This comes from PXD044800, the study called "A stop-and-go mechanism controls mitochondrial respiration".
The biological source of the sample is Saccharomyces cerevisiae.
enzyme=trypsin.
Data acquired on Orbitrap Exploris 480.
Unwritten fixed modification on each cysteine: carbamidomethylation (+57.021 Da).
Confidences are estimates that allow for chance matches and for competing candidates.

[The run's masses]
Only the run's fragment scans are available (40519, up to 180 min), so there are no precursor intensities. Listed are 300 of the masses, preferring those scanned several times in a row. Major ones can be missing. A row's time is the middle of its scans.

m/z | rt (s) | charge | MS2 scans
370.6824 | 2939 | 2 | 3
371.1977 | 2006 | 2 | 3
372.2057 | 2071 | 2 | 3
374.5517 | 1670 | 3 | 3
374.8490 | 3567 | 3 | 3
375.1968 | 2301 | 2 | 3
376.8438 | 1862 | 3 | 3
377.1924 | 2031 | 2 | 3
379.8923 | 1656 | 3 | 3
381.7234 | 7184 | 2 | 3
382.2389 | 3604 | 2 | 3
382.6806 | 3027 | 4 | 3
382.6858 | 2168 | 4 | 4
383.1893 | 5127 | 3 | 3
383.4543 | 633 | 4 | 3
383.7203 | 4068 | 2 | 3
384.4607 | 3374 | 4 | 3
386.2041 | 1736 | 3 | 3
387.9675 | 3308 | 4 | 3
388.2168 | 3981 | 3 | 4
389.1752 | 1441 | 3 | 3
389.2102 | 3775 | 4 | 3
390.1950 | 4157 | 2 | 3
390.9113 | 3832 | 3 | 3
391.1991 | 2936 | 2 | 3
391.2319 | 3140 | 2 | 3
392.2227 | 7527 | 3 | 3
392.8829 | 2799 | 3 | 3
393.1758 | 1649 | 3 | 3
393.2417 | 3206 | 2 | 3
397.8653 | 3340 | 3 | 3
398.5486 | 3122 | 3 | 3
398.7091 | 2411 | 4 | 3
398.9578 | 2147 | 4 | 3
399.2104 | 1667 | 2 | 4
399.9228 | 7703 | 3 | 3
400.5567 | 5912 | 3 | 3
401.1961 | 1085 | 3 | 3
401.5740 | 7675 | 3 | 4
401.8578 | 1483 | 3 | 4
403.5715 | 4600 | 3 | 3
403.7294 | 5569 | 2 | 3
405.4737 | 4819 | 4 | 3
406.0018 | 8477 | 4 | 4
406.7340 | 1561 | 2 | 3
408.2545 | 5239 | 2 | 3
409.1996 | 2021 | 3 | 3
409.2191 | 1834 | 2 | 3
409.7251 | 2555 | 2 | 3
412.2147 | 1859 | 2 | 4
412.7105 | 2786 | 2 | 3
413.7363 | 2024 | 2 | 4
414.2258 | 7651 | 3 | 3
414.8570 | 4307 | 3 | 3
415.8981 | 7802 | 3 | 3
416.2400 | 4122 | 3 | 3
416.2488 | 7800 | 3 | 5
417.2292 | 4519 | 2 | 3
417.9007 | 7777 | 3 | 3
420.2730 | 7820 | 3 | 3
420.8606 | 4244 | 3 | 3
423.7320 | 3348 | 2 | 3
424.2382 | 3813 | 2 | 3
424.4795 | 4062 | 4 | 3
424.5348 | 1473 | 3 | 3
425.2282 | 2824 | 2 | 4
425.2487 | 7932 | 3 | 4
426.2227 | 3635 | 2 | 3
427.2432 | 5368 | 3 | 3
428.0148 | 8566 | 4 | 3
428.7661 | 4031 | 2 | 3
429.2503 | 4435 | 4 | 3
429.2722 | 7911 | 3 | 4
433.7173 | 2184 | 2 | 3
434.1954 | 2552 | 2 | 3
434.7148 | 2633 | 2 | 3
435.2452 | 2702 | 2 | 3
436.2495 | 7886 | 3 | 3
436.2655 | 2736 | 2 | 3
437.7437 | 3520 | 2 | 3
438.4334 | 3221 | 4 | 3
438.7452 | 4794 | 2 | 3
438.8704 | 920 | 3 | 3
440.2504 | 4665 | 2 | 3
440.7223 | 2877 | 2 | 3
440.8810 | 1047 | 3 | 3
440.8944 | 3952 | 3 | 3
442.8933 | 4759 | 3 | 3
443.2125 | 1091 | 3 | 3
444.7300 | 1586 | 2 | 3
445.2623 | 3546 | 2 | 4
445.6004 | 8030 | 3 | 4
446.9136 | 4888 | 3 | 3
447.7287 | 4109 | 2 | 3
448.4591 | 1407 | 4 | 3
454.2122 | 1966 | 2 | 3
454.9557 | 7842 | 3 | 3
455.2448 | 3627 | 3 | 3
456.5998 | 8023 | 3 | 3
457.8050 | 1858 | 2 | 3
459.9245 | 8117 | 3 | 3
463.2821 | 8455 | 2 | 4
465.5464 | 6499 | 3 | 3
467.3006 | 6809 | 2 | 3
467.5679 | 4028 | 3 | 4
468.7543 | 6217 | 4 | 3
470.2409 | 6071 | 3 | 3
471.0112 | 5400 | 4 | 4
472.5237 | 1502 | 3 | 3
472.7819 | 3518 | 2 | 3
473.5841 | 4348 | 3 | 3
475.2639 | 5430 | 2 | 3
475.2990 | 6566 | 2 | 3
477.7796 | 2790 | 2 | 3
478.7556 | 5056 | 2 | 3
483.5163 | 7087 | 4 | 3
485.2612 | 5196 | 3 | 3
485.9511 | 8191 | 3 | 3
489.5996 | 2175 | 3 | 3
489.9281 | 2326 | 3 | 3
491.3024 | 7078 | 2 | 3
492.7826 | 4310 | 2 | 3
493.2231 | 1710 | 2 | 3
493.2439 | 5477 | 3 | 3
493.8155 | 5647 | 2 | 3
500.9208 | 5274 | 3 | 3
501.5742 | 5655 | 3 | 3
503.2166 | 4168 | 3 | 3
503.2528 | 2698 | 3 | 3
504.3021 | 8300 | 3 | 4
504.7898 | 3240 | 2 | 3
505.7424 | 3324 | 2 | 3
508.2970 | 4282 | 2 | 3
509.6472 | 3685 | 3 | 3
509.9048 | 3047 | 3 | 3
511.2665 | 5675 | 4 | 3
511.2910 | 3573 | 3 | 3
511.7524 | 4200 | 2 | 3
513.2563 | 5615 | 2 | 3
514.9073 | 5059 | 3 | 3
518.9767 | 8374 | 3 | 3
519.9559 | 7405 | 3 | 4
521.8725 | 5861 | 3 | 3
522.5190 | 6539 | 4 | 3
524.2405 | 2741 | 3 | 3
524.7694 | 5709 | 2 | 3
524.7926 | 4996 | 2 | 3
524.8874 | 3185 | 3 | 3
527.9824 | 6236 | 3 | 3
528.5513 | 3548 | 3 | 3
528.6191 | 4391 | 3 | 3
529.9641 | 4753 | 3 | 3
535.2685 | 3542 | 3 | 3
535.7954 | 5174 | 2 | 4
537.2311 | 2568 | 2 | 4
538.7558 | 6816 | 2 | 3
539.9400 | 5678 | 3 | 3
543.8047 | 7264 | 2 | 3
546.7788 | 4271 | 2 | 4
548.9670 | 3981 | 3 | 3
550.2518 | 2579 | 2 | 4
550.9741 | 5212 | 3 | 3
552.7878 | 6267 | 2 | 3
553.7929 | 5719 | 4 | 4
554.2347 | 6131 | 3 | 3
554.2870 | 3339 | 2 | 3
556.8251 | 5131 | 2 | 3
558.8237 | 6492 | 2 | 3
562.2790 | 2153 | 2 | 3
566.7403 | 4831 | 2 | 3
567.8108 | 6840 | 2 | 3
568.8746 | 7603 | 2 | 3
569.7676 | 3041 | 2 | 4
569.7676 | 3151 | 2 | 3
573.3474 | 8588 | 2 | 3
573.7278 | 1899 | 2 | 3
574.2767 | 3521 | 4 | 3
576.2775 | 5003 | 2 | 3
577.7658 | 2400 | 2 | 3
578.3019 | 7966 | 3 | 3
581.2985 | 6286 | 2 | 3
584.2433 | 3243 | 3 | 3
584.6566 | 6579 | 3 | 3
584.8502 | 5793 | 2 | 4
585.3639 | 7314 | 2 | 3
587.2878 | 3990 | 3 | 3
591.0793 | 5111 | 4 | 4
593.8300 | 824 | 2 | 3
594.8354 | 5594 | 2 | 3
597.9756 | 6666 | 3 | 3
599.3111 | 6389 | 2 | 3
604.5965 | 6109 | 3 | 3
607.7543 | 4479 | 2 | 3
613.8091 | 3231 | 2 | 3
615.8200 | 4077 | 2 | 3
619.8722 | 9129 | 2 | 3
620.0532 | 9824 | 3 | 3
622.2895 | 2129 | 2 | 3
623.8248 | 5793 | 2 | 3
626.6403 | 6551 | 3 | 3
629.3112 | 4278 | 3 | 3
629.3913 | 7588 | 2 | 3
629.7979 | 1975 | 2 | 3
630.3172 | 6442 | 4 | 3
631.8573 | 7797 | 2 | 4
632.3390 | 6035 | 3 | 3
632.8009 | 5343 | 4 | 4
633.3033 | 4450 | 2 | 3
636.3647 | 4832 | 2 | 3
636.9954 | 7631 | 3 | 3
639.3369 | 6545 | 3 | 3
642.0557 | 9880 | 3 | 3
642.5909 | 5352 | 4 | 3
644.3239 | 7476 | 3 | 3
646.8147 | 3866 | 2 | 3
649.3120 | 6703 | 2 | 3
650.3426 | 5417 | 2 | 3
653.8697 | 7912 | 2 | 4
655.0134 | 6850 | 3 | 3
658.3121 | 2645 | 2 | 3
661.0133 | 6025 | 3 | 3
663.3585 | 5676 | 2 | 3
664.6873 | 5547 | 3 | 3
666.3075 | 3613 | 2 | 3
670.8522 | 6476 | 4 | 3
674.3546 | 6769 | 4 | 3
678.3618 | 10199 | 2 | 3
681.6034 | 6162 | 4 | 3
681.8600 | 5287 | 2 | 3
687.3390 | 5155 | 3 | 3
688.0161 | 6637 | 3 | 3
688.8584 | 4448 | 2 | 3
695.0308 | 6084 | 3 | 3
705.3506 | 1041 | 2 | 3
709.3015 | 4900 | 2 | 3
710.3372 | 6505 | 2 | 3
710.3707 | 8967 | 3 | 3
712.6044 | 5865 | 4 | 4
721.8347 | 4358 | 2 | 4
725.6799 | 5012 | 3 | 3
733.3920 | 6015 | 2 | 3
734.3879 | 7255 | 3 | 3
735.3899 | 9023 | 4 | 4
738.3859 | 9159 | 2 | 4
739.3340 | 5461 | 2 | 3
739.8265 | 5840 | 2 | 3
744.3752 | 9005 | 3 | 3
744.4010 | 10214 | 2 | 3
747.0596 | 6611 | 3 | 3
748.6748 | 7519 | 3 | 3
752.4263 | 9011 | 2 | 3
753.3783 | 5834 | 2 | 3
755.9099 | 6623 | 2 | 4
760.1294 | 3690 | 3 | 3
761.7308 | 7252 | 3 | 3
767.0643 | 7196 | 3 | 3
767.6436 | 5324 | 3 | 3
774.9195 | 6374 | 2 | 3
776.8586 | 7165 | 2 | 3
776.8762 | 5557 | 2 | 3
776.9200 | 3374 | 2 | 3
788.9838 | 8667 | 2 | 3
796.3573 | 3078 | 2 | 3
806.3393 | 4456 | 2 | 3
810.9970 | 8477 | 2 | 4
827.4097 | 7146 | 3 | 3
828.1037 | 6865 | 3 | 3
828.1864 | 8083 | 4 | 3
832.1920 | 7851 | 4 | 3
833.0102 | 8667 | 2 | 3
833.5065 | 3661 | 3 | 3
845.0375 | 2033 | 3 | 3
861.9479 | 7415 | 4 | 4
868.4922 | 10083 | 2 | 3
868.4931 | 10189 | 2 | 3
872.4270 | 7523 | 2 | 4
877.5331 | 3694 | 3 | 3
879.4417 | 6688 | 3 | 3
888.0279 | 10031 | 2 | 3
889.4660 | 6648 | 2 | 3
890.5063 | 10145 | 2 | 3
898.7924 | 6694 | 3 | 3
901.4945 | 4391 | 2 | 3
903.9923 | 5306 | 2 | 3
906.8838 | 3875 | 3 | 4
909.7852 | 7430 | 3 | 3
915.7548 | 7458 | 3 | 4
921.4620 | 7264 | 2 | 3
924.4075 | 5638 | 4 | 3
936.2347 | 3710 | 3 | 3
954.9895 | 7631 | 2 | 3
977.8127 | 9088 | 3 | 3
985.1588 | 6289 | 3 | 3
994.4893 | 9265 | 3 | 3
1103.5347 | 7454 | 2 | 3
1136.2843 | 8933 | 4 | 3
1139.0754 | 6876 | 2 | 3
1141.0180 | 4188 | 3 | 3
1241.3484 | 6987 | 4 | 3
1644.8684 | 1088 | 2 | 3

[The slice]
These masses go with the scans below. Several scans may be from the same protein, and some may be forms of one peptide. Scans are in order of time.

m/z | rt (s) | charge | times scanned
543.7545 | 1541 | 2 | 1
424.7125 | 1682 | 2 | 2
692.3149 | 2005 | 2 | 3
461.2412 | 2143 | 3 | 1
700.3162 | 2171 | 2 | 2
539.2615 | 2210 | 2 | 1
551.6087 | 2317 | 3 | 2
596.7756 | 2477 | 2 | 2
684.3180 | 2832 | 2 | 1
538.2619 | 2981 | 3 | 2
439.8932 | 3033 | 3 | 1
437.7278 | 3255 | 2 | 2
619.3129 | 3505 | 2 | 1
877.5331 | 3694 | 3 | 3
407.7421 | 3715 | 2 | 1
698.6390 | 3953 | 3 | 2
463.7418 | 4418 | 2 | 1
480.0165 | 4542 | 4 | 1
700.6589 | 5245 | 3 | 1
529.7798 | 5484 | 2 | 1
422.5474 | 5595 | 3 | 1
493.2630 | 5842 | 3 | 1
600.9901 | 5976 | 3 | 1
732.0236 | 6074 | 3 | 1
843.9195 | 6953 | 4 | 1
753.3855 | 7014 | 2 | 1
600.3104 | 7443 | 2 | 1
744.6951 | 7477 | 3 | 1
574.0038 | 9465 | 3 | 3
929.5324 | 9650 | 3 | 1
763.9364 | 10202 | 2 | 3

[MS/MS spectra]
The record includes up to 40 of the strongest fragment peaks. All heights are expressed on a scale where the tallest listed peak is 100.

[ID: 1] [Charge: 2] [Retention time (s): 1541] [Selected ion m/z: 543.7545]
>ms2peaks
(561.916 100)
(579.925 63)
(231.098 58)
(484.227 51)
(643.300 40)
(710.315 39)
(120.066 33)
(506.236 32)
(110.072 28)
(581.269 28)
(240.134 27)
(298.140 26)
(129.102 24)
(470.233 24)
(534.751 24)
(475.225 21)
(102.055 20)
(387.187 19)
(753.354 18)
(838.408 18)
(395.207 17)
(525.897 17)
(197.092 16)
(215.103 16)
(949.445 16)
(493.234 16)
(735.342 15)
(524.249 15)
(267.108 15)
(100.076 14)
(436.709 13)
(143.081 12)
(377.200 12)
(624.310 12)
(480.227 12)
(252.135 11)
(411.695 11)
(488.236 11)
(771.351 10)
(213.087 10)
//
Peaks accounted for:
y(1): 120.066
y(3): 377.200
y(4): 506.236
y(5): 643.300
y(6): 771.351
y(7)++: 436.709
y(8)++: 480.227
b(2): 215.103
b(5): 581.269
b(6): 710.315
b(7): 838.408
b(8)++: 484.227
y(1)-H2O: 102.055
y(2)-H2O: 231.098
y(4)-H2O: 488.236
y(6)-H2O: 753.354
b(2)-H2O: 197.092
b(3)-H2O: 298.140
b(8)-H2O: 949.445
b(8)-H2O++: 475.225
a(1): 100.076
precursor-H2O++: 534.751
HE internal: 267.108
EKE internal: 387.187
HEK internal: 395.207
HEKE internal: 524.249
immonium H: 110.072
Best match: [+27.9949]-VSTQHEKET (0.90)
From: Plasma membrane ATPase 1 (PMA1, P05030)

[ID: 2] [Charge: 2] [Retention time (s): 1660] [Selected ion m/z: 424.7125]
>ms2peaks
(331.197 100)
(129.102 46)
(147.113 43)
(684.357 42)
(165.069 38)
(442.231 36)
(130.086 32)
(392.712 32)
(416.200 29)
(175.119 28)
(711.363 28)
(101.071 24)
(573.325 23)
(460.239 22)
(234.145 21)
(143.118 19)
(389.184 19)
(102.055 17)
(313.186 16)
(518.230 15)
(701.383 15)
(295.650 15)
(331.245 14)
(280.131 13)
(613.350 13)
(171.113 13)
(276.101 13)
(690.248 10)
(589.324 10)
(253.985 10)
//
Peaks accounted for:
y(1): 147.113
y(2): 234.145
y(3): 331.197
y(4): 460.239
y(5): 573.325
y(6): 701.383
b(2): 276.101
b(3): 389.184
b(4): 518.230
y(1)-H2O: 129.102
y(1)-NH3: 130.086
y(3)-H2O: 313.186
y(4)-H2O: 442.231
y(6)-NH3: 684.357
precursor-CH4SO++: 392.712
precursor-NH3++: 416.200
immonium Q: 101.071
immonium E: 102.055
Best match: M[+15.9949]QLEPSK (0.99)
From: Mitochondrial glycine transporter (HEM25, Q07534) (or a close relative)

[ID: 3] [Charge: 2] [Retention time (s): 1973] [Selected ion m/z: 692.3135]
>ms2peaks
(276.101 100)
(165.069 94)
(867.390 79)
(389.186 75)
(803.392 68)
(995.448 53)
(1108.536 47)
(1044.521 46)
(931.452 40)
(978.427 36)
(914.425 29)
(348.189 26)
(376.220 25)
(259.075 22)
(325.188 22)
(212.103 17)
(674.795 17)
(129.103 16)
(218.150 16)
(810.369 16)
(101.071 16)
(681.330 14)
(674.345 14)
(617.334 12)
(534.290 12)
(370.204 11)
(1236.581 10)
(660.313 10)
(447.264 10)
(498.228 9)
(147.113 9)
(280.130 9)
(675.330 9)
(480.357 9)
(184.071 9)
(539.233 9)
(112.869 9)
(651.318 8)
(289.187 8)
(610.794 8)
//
Peaks accounted for:
y(1): 147.113
y(2): 218.150
y(3): 289.187
y(4): 376.220
y(6): 534.290
y(7): 681.330
y(8): 810.369
y(9): 867.390
y(10): 995.448
y(10)++: 498.228
y(11): 1108.536
y(12): 1236.581
b(2): 276.101
b(3): 389.186
y(1)-H2O: 129.103
y(9)-CH4SO: 803.392
y(10)-CH4SO: 931.452
y(10)-NH3: 978.427
b(2)-CH4SO: 212.103
b(2)-NH3: 259.075
b(3)-CH4SO: 325.188
precursor-CH4SO++: 660.313
immonium Q: 101.071
Best match: M[+15.9949]QLQGEM[+15.9949]SASAAK (0.99)
From: Mitochondrial oxaloacetate transport protein (OAC1, P32332)

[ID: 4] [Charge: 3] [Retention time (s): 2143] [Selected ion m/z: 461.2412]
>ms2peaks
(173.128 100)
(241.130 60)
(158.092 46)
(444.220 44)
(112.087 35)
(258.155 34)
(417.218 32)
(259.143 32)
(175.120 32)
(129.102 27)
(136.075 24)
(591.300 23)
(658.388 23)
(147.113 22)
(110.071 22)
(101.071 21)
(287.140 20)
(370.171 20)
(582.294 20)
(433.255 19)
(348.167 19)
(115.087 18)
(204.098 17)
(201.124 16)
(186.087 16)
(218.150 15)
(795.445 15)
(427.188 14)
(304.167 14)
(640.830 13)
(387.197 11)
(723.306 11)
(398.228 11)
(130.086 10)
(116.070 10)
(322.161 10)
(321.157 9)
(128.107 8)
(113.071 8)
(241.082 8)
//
Peaks accounted for:
y(1): 147.113
y(2): 218.150
y(6): 658.388
y(7): 795.445
y(7)++: 398.228
y(10)++: 591.300
y(11)++: 640.830
b(2): 201.124
y(1)-H2O: 129.102
y(1)-NH3: 130.086
y(10)-H2O++: 582.294
a(2): 173.128
immonium Q: 101.071
immonium H: 110.071
Best match: TVEEQHAQLQAK (0.90)
From: EH domain-containing and endocytosis protein 1 (EDE1, P34216)

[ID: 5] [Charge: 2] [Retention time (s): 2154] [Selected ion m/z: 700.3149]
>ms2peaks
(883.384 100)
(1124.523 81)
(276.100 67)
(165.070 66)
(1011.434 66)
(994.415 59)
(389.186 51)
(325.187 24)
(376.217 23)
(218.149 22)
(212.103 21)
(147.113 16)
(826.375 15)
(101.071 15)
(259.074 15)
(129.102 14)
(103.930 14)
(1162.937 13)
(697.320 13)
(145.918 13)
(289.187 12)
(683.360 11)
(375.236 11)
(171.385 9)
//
Compared with scan 3, this peptide measures about 16.00 Da heavier. Recurring here: that scan's b(2), b(3), y(1), y(2), y(3) and y(4). Shifted by that mass: scan 3's y(7) to 697.320, y(8) to 826.375, y(9) to 883.384, y(10) to 1011.434, y(11) to 1124.523.
Peaks accounted for:
y(1): 147.113
y(2): 218.149
y(3): 289.187
y(4): 376.217
y(7): 697.320
y(8): 826.375
y(9): 883.384
y(10): 1011.434
y(11): 1124.523
b(2): 276.100
b(3): 389.186
y(1)-H2O: 129.102
y(10)-NH3: 994.415
b(2)-CH4SO: 212.103
b(2)-NH3: 259.074
b(3)-CH4SO: 325.187
immonium Q: 101.071
Best match: M[+15.9949]QLQGEM[+31.9898]SASAAK (0.85)
From: Mitochondrial oxaloacetate transport protein (OAC1, P32332)

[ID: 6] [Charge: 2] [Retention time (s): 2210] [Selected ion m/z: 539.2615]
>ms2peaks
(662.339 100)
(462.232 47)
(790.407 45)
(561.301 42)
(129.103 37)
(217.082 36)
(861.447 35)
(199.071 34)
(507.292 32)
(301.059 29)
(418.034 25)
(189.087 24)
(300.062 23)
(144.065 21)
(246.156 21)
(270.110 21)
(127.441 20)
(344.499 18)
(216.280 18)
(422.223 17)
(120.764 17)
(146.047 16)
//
Peaks accounted for:
y(2): 246.156
y(4): 462.232
y(5): 561.301
y(6): 662.339
y(7): 790.407
y(8): 861.447
b(2): 217.082
y(8)-H2O++: 422.223
b(2)-H2O: 199.071
b(3)-H2O: 270.110
a(2): 189.087
Best match: DTAQTVSEAR (0.99)
From: Plasma membrane ATPase 1 (PMA1, P05030)

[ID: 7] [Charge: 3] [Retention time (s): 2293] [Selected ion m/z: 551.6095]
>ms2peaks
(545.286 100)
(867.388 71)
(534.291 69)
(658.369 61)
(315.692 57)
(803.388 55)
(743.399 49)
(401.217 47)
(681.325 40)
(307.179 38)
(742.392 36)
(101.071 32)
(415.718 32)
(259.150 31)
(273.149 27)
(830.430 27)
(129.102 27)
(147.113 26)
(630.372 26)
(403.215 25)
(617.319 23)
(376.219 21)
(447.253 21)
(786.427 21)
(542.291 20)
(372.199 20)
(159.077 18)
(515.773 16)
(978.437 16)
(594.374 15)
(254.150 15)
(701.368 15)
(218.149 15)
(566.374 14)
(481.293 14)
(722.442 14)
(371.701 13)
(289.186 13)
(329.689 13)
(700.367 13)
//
Relative to scan 3, the neutral mass is about 269.19 Da heavier. Shared peaks include scan 3's y(1), y(2), y(3), y(4), y(6), y(7) and y(9). Moved by the same mass: scan 3's b(2) to 545.286 (b(4) here), b(3) to 658.369 (b(5) here).
Peaks accounted for:
y(1): 147.113
y(2): 218.149
y(3): 289.186
y(4): 376.219
y(5): 447.253
y(6): 534.291
y(7): 681.325
y(9): 867.388
b(4): 545.286
b(4)++: 273.149
b(5): 658.369
b(5)++: 329.689
b(6): 786.427
y(1)-H2O: 129.102
y(9)-CH4SO: 803.388
b(5)-CH4SO: 594.374
a(5): 630.372
SA internal: 159.077
immonium Q: 101.071
Best match: IRM[+15.9949]QLQGEM[+15.9949]SASAAK (0.99)
From: Mitochondrial oxaloacetate transport protein (OAC1, P32332)

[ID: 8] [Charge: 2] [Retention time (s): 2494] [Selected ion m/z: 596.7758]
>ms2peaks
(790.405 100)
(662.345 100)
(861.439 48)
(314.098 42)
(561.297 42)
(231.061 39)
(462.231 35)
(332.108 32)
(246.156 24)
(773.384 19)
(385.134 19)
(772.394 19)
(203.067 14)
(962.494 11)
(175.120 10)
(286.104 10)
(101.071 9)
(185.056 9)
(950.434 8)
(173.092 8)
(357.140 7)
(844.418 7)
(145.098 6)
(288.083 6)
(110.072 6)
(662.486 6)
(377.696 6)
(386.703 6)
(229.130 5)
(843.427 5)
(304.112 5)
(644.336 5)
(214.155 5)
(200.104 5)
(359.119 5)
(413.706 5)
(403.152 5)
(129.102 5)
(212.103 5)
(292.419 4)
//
Compared with scan 6, this peptide measures about 115.03 Da heavier. Shared peaks include that scan's y(2), y(4), y(5), y(6), y(7) and y(8). Shifted by that mass: scan 6's b(2) to 332.108 (b(3) here).
Peaks accounted for:
y(1): 175.120
y(2): 246.156
y(4): 462.231
y(5): 561.297
y(6): 662.345
y(7): 790.405
y(8): 861.439
y(9): 962.494
b(2): 231.061
b(3): 332.108
y(2)-NH3: 229.130
y(6)-H2O: 644.336
y(7)-H2O: 772.394
y(7)-NH3: 773.384
y(7)-H2O++: 386.703
y(8)-H2O: 843.427
y(8)-NH3: 844.418
b(3)-H2O: 314.098
b(4)-H2O: 385.134
a(2): 203.067
a(3): 304.112
TA-CO internal: 145.098
TA internal: 173.092
AQ internal: 200.104
immonium Q: 101.071
Best match: DDTAQTVSEAR (0.99)
From: Plasma membrane ATPase 1 (PMA1, P05030)

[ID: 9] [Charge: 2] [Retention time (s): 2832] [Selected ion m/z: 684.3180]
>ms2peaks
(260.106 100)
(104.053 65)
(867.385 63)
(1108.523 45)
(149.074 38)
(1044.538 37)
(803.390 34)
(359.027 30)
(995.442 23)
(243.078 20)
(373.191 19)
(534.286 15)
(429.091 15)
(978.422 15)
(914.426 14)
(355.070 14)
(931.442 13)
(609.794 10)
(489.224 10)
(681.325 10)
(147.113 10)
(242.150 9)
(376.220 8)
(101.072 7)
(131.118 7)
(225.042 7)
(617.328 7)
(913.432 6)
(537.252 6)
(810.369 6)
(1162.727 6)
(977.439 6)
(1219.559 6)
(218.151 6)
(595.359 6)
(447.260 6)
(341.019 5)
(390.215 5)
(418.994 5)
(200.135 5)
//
Relative to scan 3, this peptide measures about 15.99 Da lighter. Recurring here: scan 3's y(2), y(4), y(6), y(7), y(8), y(9), y(10) and y(11). Shifted by that mass: scan 3's b(2) to 260.106, b(3) to 373.191.
Peaks accounted for:
y(1): 147.113
y(2): 218.151
y(4): 376.220
y(5): 447.260
y(6): 534.286
y(7): 681.325
y(8): 810.369
y(9): 867.385
y(10): 995.442
y(11): 1108.523
b(2): 260.106
b(3): 373.191
y(7)-CH4SO: 617.328
y(9)-CH4SO: 803.390
y(10)-H2O: 977.439
y(10)-NH3: 978.422
y(10)-H2O++: 489.224
y(11)-CH4SO: 1044.538
y(12)-NH3: 1219.559
y(12)-H2O++: 609.794
b(2)-NH3: 243.078
QL internal: 242.150
immonium Q: 101.072
immonium M: 104.053
Best match: MQLQGEM[+15.9949]SASAAK (0.99)
From: Mitochondrial oxaloacetate transport protein (OAC1, P32332)

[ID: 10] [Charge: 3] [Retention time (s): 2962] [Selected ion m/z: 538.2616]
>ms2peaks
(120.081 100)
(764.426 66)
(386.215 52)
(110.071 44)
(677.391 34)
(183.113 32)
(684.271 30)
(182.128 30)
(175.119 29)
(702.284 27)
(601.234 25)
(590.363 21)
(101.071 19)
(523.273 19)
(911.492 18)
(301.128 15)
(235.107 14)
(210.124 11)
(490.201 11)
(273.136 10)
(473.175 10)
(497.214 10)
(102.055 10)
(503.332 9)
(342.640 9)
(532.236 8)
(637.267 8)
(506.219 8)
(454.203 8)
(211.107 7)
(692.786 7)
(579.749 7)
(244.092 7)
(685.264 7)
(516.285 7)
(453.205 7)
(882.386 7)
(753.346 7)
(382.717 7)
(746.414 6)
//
Peaks accounted for:
y(1): 175.119
y(4): 503.332
y(5): 590.363
y(6): 677.391
y(7): 764.426
y(7)++: 382.717
y(8): 911.492
b(2): 301.128
b(4): 473.175
b(5): 601.234
b(6): 702.284
y(7)-H2O: 746.414
b(6)-H2O: 684.271
b(6)-NH3: 685.264
b(6)-H2O++: 342.640
a(2): 273.136
FS internal: 235.107
DQ internal: 244.092
immonium Q: 101.071
immonium H: 110.071
immonium F: 120.081
Best match: HYGDQTFSSSTVKR (0.99)
From: Plasma membrane ATPase 1 (PMA1, P05030)

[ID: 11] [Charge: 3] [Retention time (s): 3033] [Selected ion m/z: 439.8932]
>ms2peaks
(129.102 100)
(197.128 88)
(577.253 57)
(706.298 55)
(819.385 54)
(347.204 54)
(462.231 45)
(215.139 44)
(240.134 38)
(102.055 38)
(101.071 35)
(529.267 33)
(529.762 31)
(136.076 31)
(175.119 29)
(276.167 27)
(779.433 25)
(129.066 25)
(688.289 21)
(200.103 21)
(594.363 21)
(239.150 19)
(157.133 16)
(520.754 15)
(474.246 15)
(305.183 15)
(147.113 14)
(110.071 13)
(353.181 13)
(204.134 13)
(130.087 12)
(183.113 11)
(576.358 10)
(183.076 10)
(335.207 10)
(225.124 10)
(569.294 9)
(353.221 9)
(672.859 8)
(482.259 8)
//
Peaks accounted for:
y(1): 175.119
y(2): 276.167
y(3): 347.204
y(4): 462.231
y(5): 577.253
y(6): 706.298
y(7): 819.385
y(8)++: 474.246
y(6)-H2O: 688.289
y(9)-H2O++: 529.267
y(9)-NH3++: 529.762
b(2)-H2O: 225.124
b(3)-H2O: 353.181
b(4)-NH3: 482.259
b(5)-H2O: 594.363
a(1): 102.055
a(2): 215.139
immonium Q: 101.071
Best match: EIQKLEDDATR (0.99)
From: Large ribosomal subunit protein mL50 (MRPL13, Q02204)

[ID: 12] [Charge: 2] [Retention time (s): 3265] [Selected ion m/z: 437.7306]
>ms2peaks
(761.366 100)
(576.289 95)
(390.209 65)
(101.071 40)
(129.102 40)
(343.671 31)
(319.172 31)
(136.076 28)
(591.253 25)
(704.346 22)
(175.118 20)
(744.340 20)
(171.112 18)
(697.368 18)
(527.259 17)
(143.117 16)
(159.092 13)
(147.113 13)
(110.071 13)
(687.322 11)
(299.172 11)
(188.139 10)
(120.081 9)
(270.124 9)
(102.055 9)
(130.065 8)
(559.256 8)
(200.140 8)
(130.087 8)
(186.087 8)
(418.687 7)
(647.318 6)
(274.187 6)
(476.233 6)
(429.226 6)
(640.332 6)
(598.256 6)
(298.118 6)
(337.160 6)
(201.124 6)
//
Peaks accounted for:
y(1): 175.118
y(3): 319.172
y(4): 390.209
y(5): 576.289
y(6): 704.346
y(7): 761.366
b(2): 171.112
b(3): 299.172
y(5)-NH3: 559.256
y(6)-NH3: 687.322
y(6)-H2O++: 343.671
y(7)-NH3: 744.340
a(2): 143.117
GQ internal: 186.087
immonium Q: 101.071
immonium W: 159.092
Best match: LGQWAGSR (0.99)
From: ABC1 family protein YPL109C, mitochondrial (YPL109C, Q02981)

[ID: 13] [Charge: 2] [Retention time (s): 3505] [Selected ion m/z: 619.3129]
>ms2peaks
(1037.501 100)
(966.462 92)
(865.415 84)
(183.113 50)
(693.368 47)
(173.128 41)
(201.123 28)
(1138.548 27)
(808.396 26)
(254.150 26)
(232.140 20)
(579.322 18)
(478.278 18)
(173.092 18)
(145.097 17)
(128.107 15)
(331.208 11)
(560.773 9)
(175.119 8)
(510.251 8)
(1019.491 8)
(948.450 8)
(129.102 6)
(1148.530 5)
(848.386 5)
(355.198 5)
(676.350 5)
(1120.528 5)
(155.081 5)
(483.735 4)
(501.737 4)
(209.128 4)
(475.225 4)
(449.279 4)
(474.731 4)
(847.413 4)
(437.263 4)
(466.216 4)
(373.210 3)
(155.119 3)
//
Peaks accounted for:
y(1): 175.119
y(2): 232.140
y(3): 331.208
y(4): 478.278
y(5): 579.322
y(6): 693.368
y(7): 808.396
y(8): 865.415
y(9): 966.462
y(9)++: 483.735
y(10): 1037.501
y(11): 1138.548
b(2): 201.123
b(4): 373.210
y(8)-H2O: 847.413
y(8)-NH3: 848.386
y(9)-H2O: 948.450
y(9)-H2O++: 474.731
y(9)-NH3++: 475.225
y(10)-H2O: 1019.491
y(10)-H2O++: 510.251
y(11)-H2O: 1120.528
y(11)-H2O++: 560.773
b(2)-H2O: 183.113
b(3)-H2O: 254.150
b(4)-H2O: 355.198
a(2): 173.128
TA-CO internal: 145.097
TA-H2O internal: 155.081
TA internal: 173.092
Best match: VTATGDNTFVGR (0.99)
From: Plasma membrane ATPase 1 (PMA1, P05030) (or a close relative)

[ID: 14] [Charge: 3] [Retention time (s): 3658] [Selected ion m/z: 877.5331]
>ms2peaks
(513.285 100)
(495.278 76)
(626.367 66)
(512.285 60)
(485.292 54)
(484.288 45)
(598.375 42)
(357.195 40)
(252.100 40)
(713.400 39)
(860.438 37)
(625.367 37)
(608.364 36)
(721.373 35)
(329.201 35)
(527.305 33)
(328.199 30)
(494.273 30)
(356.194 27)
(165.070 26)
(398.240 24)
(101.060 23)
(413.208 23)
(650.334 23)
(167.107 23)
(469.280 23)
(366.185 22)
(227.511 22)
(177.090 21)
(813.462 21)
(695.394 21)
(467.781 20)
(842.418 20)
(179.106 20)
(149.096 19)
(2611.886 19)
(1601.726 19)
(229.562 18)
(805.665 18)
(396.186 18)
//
Peaks accounted for: nothing assigned
Best match: none found

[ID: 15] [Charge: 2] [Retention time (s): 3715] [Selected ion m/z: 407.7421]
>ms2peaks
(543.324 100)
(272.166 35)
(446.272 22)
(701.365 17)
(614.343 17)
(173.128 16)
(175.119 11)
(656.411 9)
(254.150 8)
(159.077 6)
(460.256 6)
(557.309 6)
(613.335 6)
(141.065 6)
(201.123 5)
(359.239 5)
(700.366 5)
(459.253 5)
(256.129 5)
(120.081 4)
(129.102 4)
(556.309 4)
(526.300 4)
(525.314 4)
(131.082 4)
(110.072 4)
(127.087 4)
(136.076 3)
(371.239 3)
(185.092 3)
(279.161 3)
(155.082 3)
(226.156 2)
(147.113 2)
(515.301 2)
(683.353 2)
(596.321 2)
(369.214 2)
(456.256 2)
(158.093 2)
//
Peaks accounted for:
y(1): 175.119
y(3): 359.239
y(4): 446.272
y(5): 543.324
y(5)++: 272.166
y(6): 656.411
b(2): 159.077
b(4): 369.214
y(1)-NH3: 158.093
y(5)-H2O: 525.314
y(5)-NH3: 526.300
b(2)-H2O: 141.065
b(3)-H2O: 254.150
a(2): 131.082
PS internal: 185.092
PSA internal: 256.129
Best match: GTLPSALR (0.99)
From: Mitochondrial glycine transporter (HEM25, Q07534) (or a close relative)

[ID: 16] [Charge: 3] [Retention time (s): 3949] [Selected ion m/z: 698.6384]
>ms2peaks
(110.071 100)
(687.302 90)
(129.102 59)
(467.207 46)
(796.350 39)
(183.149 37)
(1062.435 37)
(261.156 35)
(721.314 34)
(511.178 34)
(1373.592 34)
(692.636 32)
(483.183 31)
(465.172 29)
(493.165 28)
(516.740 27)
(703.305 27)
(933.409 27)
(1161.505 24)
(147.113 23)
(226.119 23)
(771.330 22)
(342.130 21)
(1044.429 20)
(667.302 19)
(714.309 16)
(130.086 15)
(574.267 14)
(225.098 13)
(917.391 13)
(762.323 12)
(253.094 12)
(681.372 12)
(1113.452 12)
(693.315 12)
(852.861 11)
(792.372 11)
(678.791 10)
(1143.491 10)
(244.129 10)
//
Peaks accounted for:
y(1): 147.113
y(2): 261.156
y(5): 667.302
y(6): 796.350
y(7): 933.409
y(7)++: 467.207
y(8)++: 516.740
y(11): 1373.592
y(11)++: 687.302
y(13)++: 792.372
y(14)+++: 574.267
b(4): 511.178
b(6): 721.314
b(9): 1062.435
b(10): 1161.505
b(12)++: 714.309
b(13)++: 771.330
b(14)++: 852.861
b(15)++: 917.391
y(1)-H2O: 129.102
y(1)-NH3: 130.086
y(2)-NH3: 244.129
y(11)-NH3++: 678.791
b(4)-H2O: 493.165
b(6)-H2O: 703.305
b(9)-H2O: 1044.429
b(10)-H2O: 1143.491
b(13)-H2O++: 762.323
a(4): 483.183
precursor-H2O+++: 692.636
DH-CO internal: 225.098
DH internal: 253.094
PED internal: 342.130
immonium H: 110.071
Best match: EEDHPIPEDVHENYENK (0.99)
From: Plasma membrane ATPase 1 (PMA1, P05030) (or a close relative)

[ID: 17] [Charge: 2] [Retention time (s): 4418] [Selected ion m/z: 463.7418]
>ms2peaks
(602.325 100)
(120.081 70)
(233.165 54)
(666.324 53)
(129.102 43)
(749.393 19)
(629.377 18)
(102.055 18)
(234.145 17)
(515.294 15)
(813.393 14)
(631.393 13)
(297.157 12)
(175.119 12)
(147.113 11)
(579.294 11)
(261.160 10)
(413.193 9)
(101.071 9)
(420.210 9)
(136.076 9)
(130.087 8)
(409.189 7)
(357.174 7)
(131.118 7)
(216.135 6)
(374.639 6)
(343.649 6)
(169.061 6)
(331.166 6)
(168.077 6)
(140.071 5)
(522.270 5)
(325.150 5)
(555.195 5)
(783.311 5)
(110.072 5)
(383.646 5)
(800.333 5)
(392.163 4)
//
Peaks accounted for:
y(1): 175.119
y(3): 409.189
y(4): 522.270
y(5): 579.294
y(6): 666.324
y(7): 813.393
b(2): 261.160
y(3)-NH3: 392.163
y(5)-CH4SO: 515.294
y(6)-CH4SO: 602.325
y(6)-NH3++: 325.150
y(7)-CH4SO: 749.393
a(2): 233.165
immonium F: 120.081
Best match: LFSGLSM[+15.9949]R (0.99)
From: Mitochondrial glycine transporter (HEM25, Q07534) (or a close relative)

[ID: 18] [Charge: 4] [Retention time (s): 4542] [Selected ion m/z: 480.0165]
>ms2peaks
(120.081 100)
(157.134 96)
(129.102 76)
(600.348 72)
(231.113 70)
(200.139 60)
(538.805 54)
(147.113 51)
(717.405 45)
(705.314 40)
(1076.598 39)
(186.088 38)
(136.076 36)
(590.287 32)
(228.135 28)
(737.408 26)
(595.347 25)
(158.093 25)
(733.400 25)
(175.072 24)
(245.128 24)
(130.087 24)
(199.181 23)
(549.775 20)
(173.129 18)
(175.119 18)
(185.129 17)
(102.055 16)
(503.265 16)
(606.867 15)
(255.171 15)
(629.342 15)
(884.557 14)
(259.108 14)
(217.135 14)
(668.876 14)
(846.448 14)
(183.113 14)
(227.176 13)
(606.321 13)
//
Peaks accounted for:
y(1): 175.119
y(5): 600.348
y(6): 737.408
y(9): 1076.598
y(9)++: 538.805
y(10)++: 595.347
y(11)++: 668.876
y(12)++: 717.405
b(2): 185.129
y(1)-NH3: 158.093
a(2): 157.134
NA internal: 186.088
IN-CO internal: 200.139
PF-CO internal: 217.135
IN internal: 228.135
PF internal: 245.128
immonium F: 120.081
Best match: AINANPFLPNKHPVTQR (0.99)
From: Large ribosomal subunit protein mL59 (MRPL25, P23369)

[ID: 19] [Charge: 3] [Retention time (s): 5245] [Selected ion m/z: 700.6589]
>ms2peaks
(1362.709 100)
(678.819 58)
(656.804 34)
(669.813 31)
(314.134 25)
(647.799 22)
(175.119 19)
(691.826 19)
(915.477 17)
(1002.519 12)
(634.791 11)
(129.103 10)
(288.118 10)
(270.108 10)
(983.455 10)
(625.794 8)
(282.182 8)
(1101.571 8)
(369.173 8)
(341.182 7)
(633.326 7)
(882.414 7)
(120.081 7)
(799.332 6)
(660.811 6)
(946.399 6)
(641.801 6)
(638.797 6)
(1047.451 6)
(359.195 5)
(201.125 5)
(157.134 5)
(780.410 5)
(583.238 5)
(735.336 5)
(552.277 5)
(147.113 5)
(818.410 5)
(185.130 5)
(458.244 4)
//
Peaks accounted for:
y(1): 147.113
y(6): 799.332
y(7): 946.399
y(8): 1047.451
b(2): 185.130
b(3): 282.182
b(7): 780.410
y(1)-H2O: 129.103
a(2): 157.134
immonium F: 120.081
Best match: IAPHTIM[+15.9949]CLTFMEQTM[+31.9898]K (0.20) or IAPHTIM[+15.9949]CLTFM[+31.9898]EQTMK (0.20)
The peaks do not settle the modification site.
From: Mitochondrial oxaloacetate transport protein (OAC1, P32332), if the peptide is right

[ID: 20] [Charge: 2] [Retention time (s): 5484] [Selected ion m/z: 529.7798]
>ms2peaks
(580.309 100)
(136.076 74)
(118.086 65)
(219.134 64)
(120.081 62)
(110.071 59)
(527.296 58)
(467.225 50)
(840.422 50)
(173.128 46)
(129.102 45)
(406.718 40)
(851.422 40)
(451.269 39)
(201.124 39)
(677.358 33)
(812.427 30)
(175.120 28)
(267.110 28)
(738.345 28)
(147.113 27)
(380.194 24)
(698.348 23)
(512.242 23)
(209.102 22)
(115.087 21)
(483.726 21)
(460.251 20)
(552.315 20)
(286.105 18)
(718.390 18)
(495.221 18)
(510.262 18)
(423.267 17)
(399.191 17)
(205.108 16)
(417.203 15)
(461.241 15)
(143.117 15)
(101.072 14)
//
Peaks accounted for:
y(1): 118.086
y(2): 219.134
b(2): 201.124
b(4): 451.269
b(5): 580.309
b(6): 677.358
b(7): 840.422
y(4)-H2O: 461.241
a(2): 173.128
a(5): 552.315
a(7): 812.427
HE internal: 267.110
LHE internal: 380.194
SLHE internal: 467.225
immonium H: 110.071
immonium Y: 136.076
Best match: LSLHEPYTV (0.99)
From: Plasma membrane ATPase 1 (PMA1, P05030) (or a close relative)

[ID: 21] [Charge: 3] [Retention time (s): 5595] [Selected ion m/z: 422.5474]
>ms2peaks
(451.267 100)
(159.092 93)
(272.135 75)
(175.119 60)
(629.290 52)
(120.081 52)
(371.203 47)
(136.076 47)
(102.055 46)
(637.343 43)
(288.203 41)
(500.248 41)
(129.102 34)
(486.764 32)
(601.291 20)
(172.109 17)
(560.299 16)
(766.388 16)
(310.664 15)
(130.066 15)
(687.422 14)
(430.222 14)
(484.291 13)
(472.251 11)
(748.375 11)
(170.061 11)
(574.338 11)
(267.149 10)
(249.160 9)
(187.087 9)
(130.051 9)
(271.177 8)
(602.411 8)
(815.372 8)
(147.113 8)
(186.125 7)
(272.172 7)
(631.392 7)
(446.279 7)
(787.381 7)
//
Peaks accounted for:
y(1): 175.119
y(2): 288.203
y(3): 451.267
y(4): 637.343
y(5): 766.388
b(2): 272.135
b(3): 371.203
b(4): 500.248
b(5): 629.290
b(6): 815.372
y(2)-NH3: 271.177
y(4)-NH3++: 310.664
y(5)-H2O: 748.375
a(4): 472.251
a(5): 601.291
immonium E: 102.055
immonium Y: 136.076
immonium W: 159.092
Best match: RDVEEWYIR (0.99)

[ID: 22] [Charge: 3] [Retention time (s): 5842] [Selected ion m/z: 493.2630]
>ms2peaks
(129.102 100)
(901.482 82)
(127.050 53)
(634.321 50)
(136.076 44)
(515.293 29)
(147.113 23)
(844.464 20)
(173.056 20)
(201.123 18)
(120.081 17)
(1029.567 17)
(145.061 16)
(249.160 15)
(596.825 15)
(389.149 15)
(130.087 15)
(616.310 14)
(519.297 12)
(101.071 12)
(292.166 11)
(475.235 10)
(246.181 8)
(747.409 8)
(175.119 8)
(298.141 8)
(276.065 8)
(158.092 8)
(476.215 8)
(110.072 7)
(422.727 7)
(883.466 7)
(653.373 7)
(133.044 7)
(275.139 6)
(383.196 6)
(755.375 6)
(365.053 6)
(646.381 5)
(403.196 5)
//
Peaks accounted for:
y(1): 147.113
y(2): 246.181
y(4): 519.297
y(6): 747.409
y(8): 901.482
y(9)++: 515.293
y(10)++: 596.825
b(2): 173.056
b(6): 634.321
b(8): 844.464
y(1)-H2O: 129.102
y(1)-NH3: 130.087
y(8)-H2O: 883.466
b(6)-H2O: 616.310
a(2): 145.061
DC internal: 276.065
YK internal: 292.166
GPID internal: 383.196
IDC internal: 389.149
immonium C(cam): 133.044
immonium Y: 136.076
Best match: GDLYKGPIDCLVK (0.99)
From: Mitochondrial oxaloacetate transport protein (OAC1, P32332)

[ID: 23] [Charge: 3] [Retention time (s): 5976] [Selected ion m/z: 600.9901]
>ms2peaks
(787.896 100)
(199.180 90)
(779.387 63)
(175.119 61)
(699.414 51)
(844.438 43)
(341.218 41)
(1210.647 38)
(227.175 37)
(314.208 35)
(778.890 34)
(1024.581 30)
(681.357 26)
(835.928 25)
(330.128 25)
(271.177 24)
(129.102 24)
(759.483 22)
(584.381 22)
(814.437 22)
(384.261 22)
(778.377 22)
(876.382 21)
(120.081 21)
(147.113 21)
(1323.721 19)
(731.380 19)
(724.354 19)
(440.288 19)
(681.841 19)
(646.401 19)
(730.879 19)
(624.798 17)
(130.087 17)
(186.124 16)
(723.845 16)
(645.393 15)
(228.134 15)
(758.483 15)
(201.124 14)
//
Peaks accounted for: nothing assigned
Best match: unknown

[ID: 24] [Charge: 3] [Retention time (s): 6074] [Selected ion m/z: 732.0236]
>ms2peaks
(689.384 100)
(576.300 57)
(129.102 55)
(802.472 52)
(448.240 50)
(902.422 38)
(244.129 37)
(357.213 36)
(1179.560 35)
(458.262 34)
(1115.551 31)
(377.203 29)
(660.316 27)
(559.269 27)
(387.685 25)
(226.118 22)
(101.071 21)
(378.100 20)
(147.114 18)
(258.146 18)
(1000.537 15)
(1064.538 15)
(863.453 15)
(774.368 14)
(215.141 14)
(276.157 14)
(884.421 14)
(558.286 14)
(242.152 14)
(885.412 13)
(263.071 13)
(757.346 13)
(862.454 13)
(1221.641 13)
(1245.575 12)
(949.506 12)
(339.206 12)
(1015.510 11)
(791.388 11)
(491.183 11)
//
Peaks accounted for:
y(1): 147.114
y(2): 276.157
y(3): 377.203
y(4): 448.240
y(5): 576.300
y(6): 689.384
y(7): 802.472
y(8): 949.506
y(9): 1064.538
y(10): 1179.560
b(2): 244.129
b(3): 357.213
b(4): 458.262
b(6): 660.316
b(7): 774.368
b(7)++: 387.685
b(8): 902.422
b(9): 1015.510
b(11): 1245.575
y(1)-H2O: 129.102
y(2)-H2O: 258.146
y(5)-H2O: 558.286
y(5)-NH3: 559.269
y(9)-CH4SO: 1000.537
b(2)-H2O: 226.118
b(3)-H2O: 339.206
b(7)-NH3: 757.346
b(8)-H2O: 884.421
b(8)-NH3: 885.412
IT internal: 215.141
QL internal: 242.152
DM[+15.9949] internal: 263.071
DDM[+15.9949] internal: 378.100
LDDM[+15.9949] internal: 491.183
immonium Q: 101.071
Best match: DKITSDNQLDDM[+15.9949]ILQATEK (0.99)
From: Large ribosomal subunit protein mL50 (MRPL13, Q02204)

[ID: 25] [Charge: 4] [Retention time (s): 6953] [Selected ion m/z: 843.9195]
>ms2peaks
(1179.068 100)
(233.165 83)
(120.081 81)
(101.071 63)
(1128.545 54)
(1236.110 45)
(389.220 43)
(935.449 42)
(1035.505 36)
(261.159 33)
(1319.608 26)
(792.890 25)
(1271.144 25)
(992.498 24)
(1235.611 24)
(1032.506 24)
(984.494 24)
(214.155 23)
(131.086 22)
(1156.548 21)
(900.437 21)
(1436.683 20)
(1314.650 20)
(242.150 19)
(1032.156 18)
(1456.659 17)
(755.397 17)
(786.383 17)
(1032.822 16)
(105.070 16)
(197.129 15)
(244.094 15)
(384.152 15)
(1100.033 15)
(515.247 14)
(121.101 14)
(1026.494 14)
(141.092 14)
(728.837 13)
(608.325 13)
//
Peaks accounted for:
y(6): 608.325
y(7): 755.397
y(9): 984.494
y(11): 1156.548
y(12): 1319.608
y(13): 1456.659
y(13)++: 728.837
y(14)++: 792.890
y(17)++: 935.449
y(19)++: 1035.505
y(20)++: 1100.033
y(21)++: 1128.545
y(22)++: 1179.068
y(22)+++: 786.383
y(23)++: 1235.611
y(24)++: 1271.144
y(25)++: 1314.650
b(2): 261.159
b(3): 389.220
y(19)-H2O++: 1026.494
a(2): 233.165
LQ-CO internal: 214.155
LQ internal: 242.150
DQ internal: 244.094
immonium Q: 101.071
immonium F: 120.081
y(23)++ M+1: 1236.110
Best match: FLQIDQSAITGESLAVDKHYGDQTFSSSTVK (0.99)
From: Plasma membrane ATPase 1 (PMA1, P05030)

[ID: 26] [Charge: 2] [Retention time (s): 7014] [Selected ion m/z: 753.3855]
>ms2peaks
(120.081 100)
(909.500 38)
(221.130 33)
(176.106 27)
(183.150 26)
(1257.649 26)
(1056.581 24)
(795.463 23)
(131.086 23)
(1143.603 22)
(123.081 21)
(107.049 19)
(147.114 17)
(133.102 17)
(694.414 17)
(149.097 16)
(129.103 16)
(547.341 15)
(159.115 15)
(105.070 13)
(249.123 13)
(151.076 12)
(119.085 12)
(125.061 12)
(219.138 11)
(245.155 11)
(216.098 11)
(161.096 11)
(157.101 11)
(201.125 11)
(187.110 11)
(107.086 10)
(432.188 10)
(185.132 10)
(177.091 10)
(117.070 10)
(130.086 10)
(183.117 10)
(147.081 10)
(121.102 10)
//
Peaks accounted for:
y(1): 147.114
y(5): 547.341
y(6): 694.414
y(7): 795.463
y(8): 909.500
y(9): 1056.581
y(10): 1143.603
y(11): 1257.649
b(2): 249.123
y(1)-H2O: 129.103
y(1)-NH3: 130.086
b(4)-H2O: 432.188
a(2): 221.130
SI internal: 201.125
TN internal: 216.098
immonium F: 120.081
Best match: FTNSFNTFTSIVK (0.99)
From: Mitochondrial glycine transporter (HEM25, Q07534) (or a close relative)

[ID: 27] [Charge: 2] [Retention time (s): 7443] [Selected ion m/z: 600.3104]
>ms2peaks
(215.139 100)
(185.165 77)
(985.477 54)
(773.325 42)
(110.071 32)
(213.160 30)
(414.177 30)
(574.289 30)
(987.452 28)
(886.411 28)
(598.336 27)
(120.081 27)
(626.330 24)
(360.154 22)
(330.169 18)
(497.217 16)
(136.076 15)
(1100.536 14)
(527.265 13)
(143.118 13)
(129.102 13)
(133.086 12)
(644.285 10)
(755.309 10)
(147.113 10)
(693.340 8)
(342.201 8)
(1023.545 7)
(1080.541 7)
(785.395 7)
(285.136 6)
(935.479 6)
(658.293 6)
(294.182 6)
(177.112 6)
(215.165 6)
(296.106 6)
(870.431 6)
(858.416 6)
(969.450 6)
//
Peaks accounted for:
y(2): 215.139
y(3): 330.169
y(5): 574.289
y(7): 858.416
y(8): 987.452
y(9): 1100.536
b(2): 213.160
b(3): 342.201
b(5): 626.330
b(8): 985.477
y(6)-H2O: 693.340
y(8)-H2O: 969.450
a(2): 185.165
a(5): 598.336
FH internal: 285.136
PFD internal: 360.154
EFH internal: 414.177
HPFD internal: 497.217
LEFH internal: 527.265
immonium H: 110.071
immonium F: 120.081
Best match: VLEFHPFDPV (0.99)
From: Plasma membrane ATPase 1 (PMA1, P05030) (or a close relative)

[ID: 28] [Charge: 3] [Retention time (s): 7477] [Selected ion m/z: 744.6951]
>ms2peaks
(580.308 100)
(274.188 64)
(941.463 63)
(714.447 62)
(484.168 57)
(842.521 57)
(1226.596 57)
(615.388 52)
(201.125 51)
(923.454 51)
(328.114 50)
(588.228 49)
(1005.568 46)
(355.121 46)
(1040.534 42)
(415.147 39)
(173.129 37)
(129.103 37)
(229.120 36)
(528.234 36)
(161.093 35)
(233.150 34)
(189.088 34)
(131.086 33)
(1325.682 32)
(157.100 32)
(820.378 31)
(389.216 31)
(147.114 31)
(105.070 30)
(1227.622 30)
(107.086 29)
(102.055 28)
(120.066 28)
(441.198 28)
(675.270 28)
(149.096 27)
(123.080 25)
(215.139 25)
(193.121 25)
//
Peaks accounted for:
y(1): 120.066
y(2): 233.150
y(7): 820.378
b(2): 201.125
b(5): 580.308
b(8): 941.463
b(9): 1040.534
b(11): 1226.596
b(12): 1325.682
y(1)-H2O: 102.055
y(2)-H2O: 215.139
y(12)-CH4SO: 1227.622
b(8)-H2O: 923.454
a(2): 173.129
PDD internal: 328.114
SPDD internal: 415.147
PDDL internal: 441.198
Best match: LSLHEPYTVEGVSPDDLM[+15.9949]LT (0.85)
From: Plasma membrane ATPase 1 (PMA1, P05030) (or a close relative)

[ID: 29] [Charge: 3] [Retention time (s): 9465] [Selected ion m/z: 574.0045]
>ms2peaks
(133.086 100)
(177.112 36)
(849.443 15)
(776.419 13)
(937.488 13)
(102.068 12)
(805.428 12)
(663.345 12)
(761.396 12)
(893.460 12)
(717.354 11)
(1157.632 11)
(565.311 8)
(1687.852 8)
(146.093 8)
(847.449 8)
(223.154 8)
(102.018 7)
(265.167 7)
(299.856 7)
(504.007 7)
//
Peaks accounted for: nothing assigned
Best match: not identified

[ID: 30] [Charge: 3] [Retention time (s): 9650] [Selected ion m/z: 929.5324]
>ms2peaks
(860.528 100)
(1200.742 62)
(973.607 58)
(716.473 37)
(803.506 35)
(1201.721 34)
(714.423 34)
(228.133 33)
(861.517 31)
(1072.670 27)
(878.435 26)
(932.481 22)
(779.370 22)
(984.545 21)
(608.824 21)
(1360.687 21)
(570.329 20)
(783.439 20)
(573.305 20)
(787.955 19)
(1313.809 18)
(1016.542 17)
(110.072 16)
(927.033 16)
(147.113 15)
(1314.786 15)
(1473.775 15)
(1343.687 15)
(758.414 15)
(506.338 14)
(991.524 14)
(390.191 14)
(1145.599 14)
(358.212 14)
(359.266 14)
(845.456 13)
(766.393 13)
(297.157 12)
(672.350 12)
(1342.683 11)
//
Peaks accounted for:
y(1): 147.113
y(3): 359.266
y(4): 506.338
y(6): 716.473
y(7): 803.506
y(8): 860.528
y(9): 973.607
y(10): 1072.670
y(12): 1200.742
y(13): 1313.809
b(2): 228.133
b(6): 570.329
b(8): 783.439
b(12): 1145.599
b(15): 1360.687
b(16): 1473.775
b(3)-H2O: 297.157
b(15)-H2O: 1342.683
PLF internal: 358.212
b(15)-H2O M+1: 1343.687
Best match: VQSVGVNVFSGAASGIIGAVIGSPLFLVK (0.99)
From: Mitochondrial oxaloacetate transport protein (OAC1, P32332)

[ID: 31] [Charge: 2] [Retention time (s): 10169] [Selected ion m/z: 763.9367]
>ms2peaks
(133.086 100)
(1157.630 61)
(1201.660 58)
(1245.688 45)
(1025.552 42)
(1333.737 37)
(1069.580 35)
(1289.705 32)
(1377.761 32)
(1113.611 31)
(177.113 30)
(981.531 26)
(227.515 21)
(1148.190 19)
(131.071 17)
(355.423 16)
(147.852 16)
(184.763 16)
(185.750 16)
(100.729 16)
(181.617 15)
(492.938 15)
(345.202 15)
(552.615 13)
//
Peaks accounted for: nothing assigned
Best match: no reliable match

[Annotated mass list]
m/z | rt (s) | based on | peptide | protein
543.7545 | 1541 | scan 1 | [+27.9949]-VSTQHEKET | PMA1
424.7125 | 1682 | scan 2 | M[+15.9949]QLEPSK | HEM25 (or a close relative)
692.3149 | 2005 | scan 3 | M[+15.9949]QLQGEM[+15.9949]SASAAK | OAC1
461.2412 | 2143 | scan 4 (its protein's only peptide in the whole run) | TVEEQHAQLQAK | EDE1 (rests on one peptide)
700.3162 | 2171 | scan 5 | M[+15.9949]QLQGEM[+31.9898]SASAAK | OAC1
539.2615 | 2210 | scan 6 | DTAQTVSEAR | PMA1
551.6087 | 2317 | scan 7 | IRM[+15.9949]QLQGEM[+15.9949]SASAAK | OAC1
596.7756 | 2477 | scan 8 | DDTAQTVSEAR | PMA1
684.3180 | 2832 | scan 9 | MQLQGEM[+15.9949]SASAAK | OAC1
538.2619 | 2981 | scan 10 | HYGDQTFSSSTVKR | PMA1
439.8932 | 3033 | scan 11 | EIQKLEDDATR | MRPL13
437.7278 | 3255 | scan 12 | LGQWAGSR | YPL109C
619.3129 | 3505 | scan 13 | VTATGDNTFVGR | PMA1 (or a close relative)
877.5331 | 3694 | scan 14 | probably an ethoxylated polymer, in a series with steps of C2H4O | -
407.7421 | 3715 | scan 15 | GTLPSALR | HEM25 (or a close relative)
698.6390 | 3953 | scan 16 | EEDHPIPEDVHENYENK | PMA1 (or a close relative)
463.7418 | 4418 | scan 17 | LFSGLSM[+15.9949]R | HEM25 (or a close relative)
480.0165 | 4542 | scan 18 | AINANPFLPNKHPVTQR | MRPL25
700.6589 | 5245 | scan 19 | IAPHTIM[+15.9949]CLTFMEQTM[+31.9898]K (only a guess) | OAC1, if the peptide is right
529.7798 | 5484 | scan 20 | LSLHEPYTV | PMA1 (or a close relative)
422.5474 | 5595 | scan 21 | RDVEEWYIR | -
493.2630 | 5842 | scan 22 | GDLYKGPIDCLVK | OAC1
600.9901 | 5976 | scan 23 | unassigned | -
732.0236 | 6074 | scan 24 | DKITSDNQLDDM[+15.9949]ILQATEK | MRPL13
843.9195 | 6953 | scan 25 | FLQIDQSAITGESLAVDKHYGDQTFSSSTVK | PMA1
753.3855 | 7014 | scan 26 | FTNSFNTFTSIVK | HEM25 (or a close relative)
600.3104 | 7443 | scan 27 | VLEFHPFDPV | PMA1 (or a close relative)
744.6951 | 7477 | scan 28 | LSLHEPYTVEGVSPDDLM[+15.9949]LT | PMA1 (or a close relative)
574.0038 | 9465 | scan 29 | unassigned | -
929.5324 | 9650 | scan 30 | VQSVGVNVFSGAASGIIGAVIGSPLFLVK | OAC1
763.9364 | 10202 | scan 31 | unassigned | -

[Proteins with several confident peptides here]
- Scans 1, 6, 8, 10, 13, 16, 20, 25, 27 and 28: 10 peptides of Plasma membrane ATPase 1 (PMA1, P05030). These scans cover residues 222-253, 260-271, 388-407, 445-454, 485-501, 538-548 and 910-918 of its 918 residues. 5 of the peptides could also come from a close relative.
- Scans 2, 15, 17 and 26: 4 peptides of Mitochondrial glycine transporter (HEM25, Q07534). These scans cover residues 62-69, 251-270 and 277-284 of its 307 residues. Each could also come from a close relative.
- Scans 3, 5, 7, 9, 22 and 30: 4 peptides of Mitochondrial oxaloacetate transport protein (OAC1, P32332). These scans cover residues 48-62, 125-153 and 262-274 of its 324 residues. Scan 19 may belong here too.
- Scans 11 and 24: 2 peptides of Large ribosomal subunit protein mL50 (MRPL13, Q02204). These scans cover residues 121-139 and 245-255 of its 264 residues.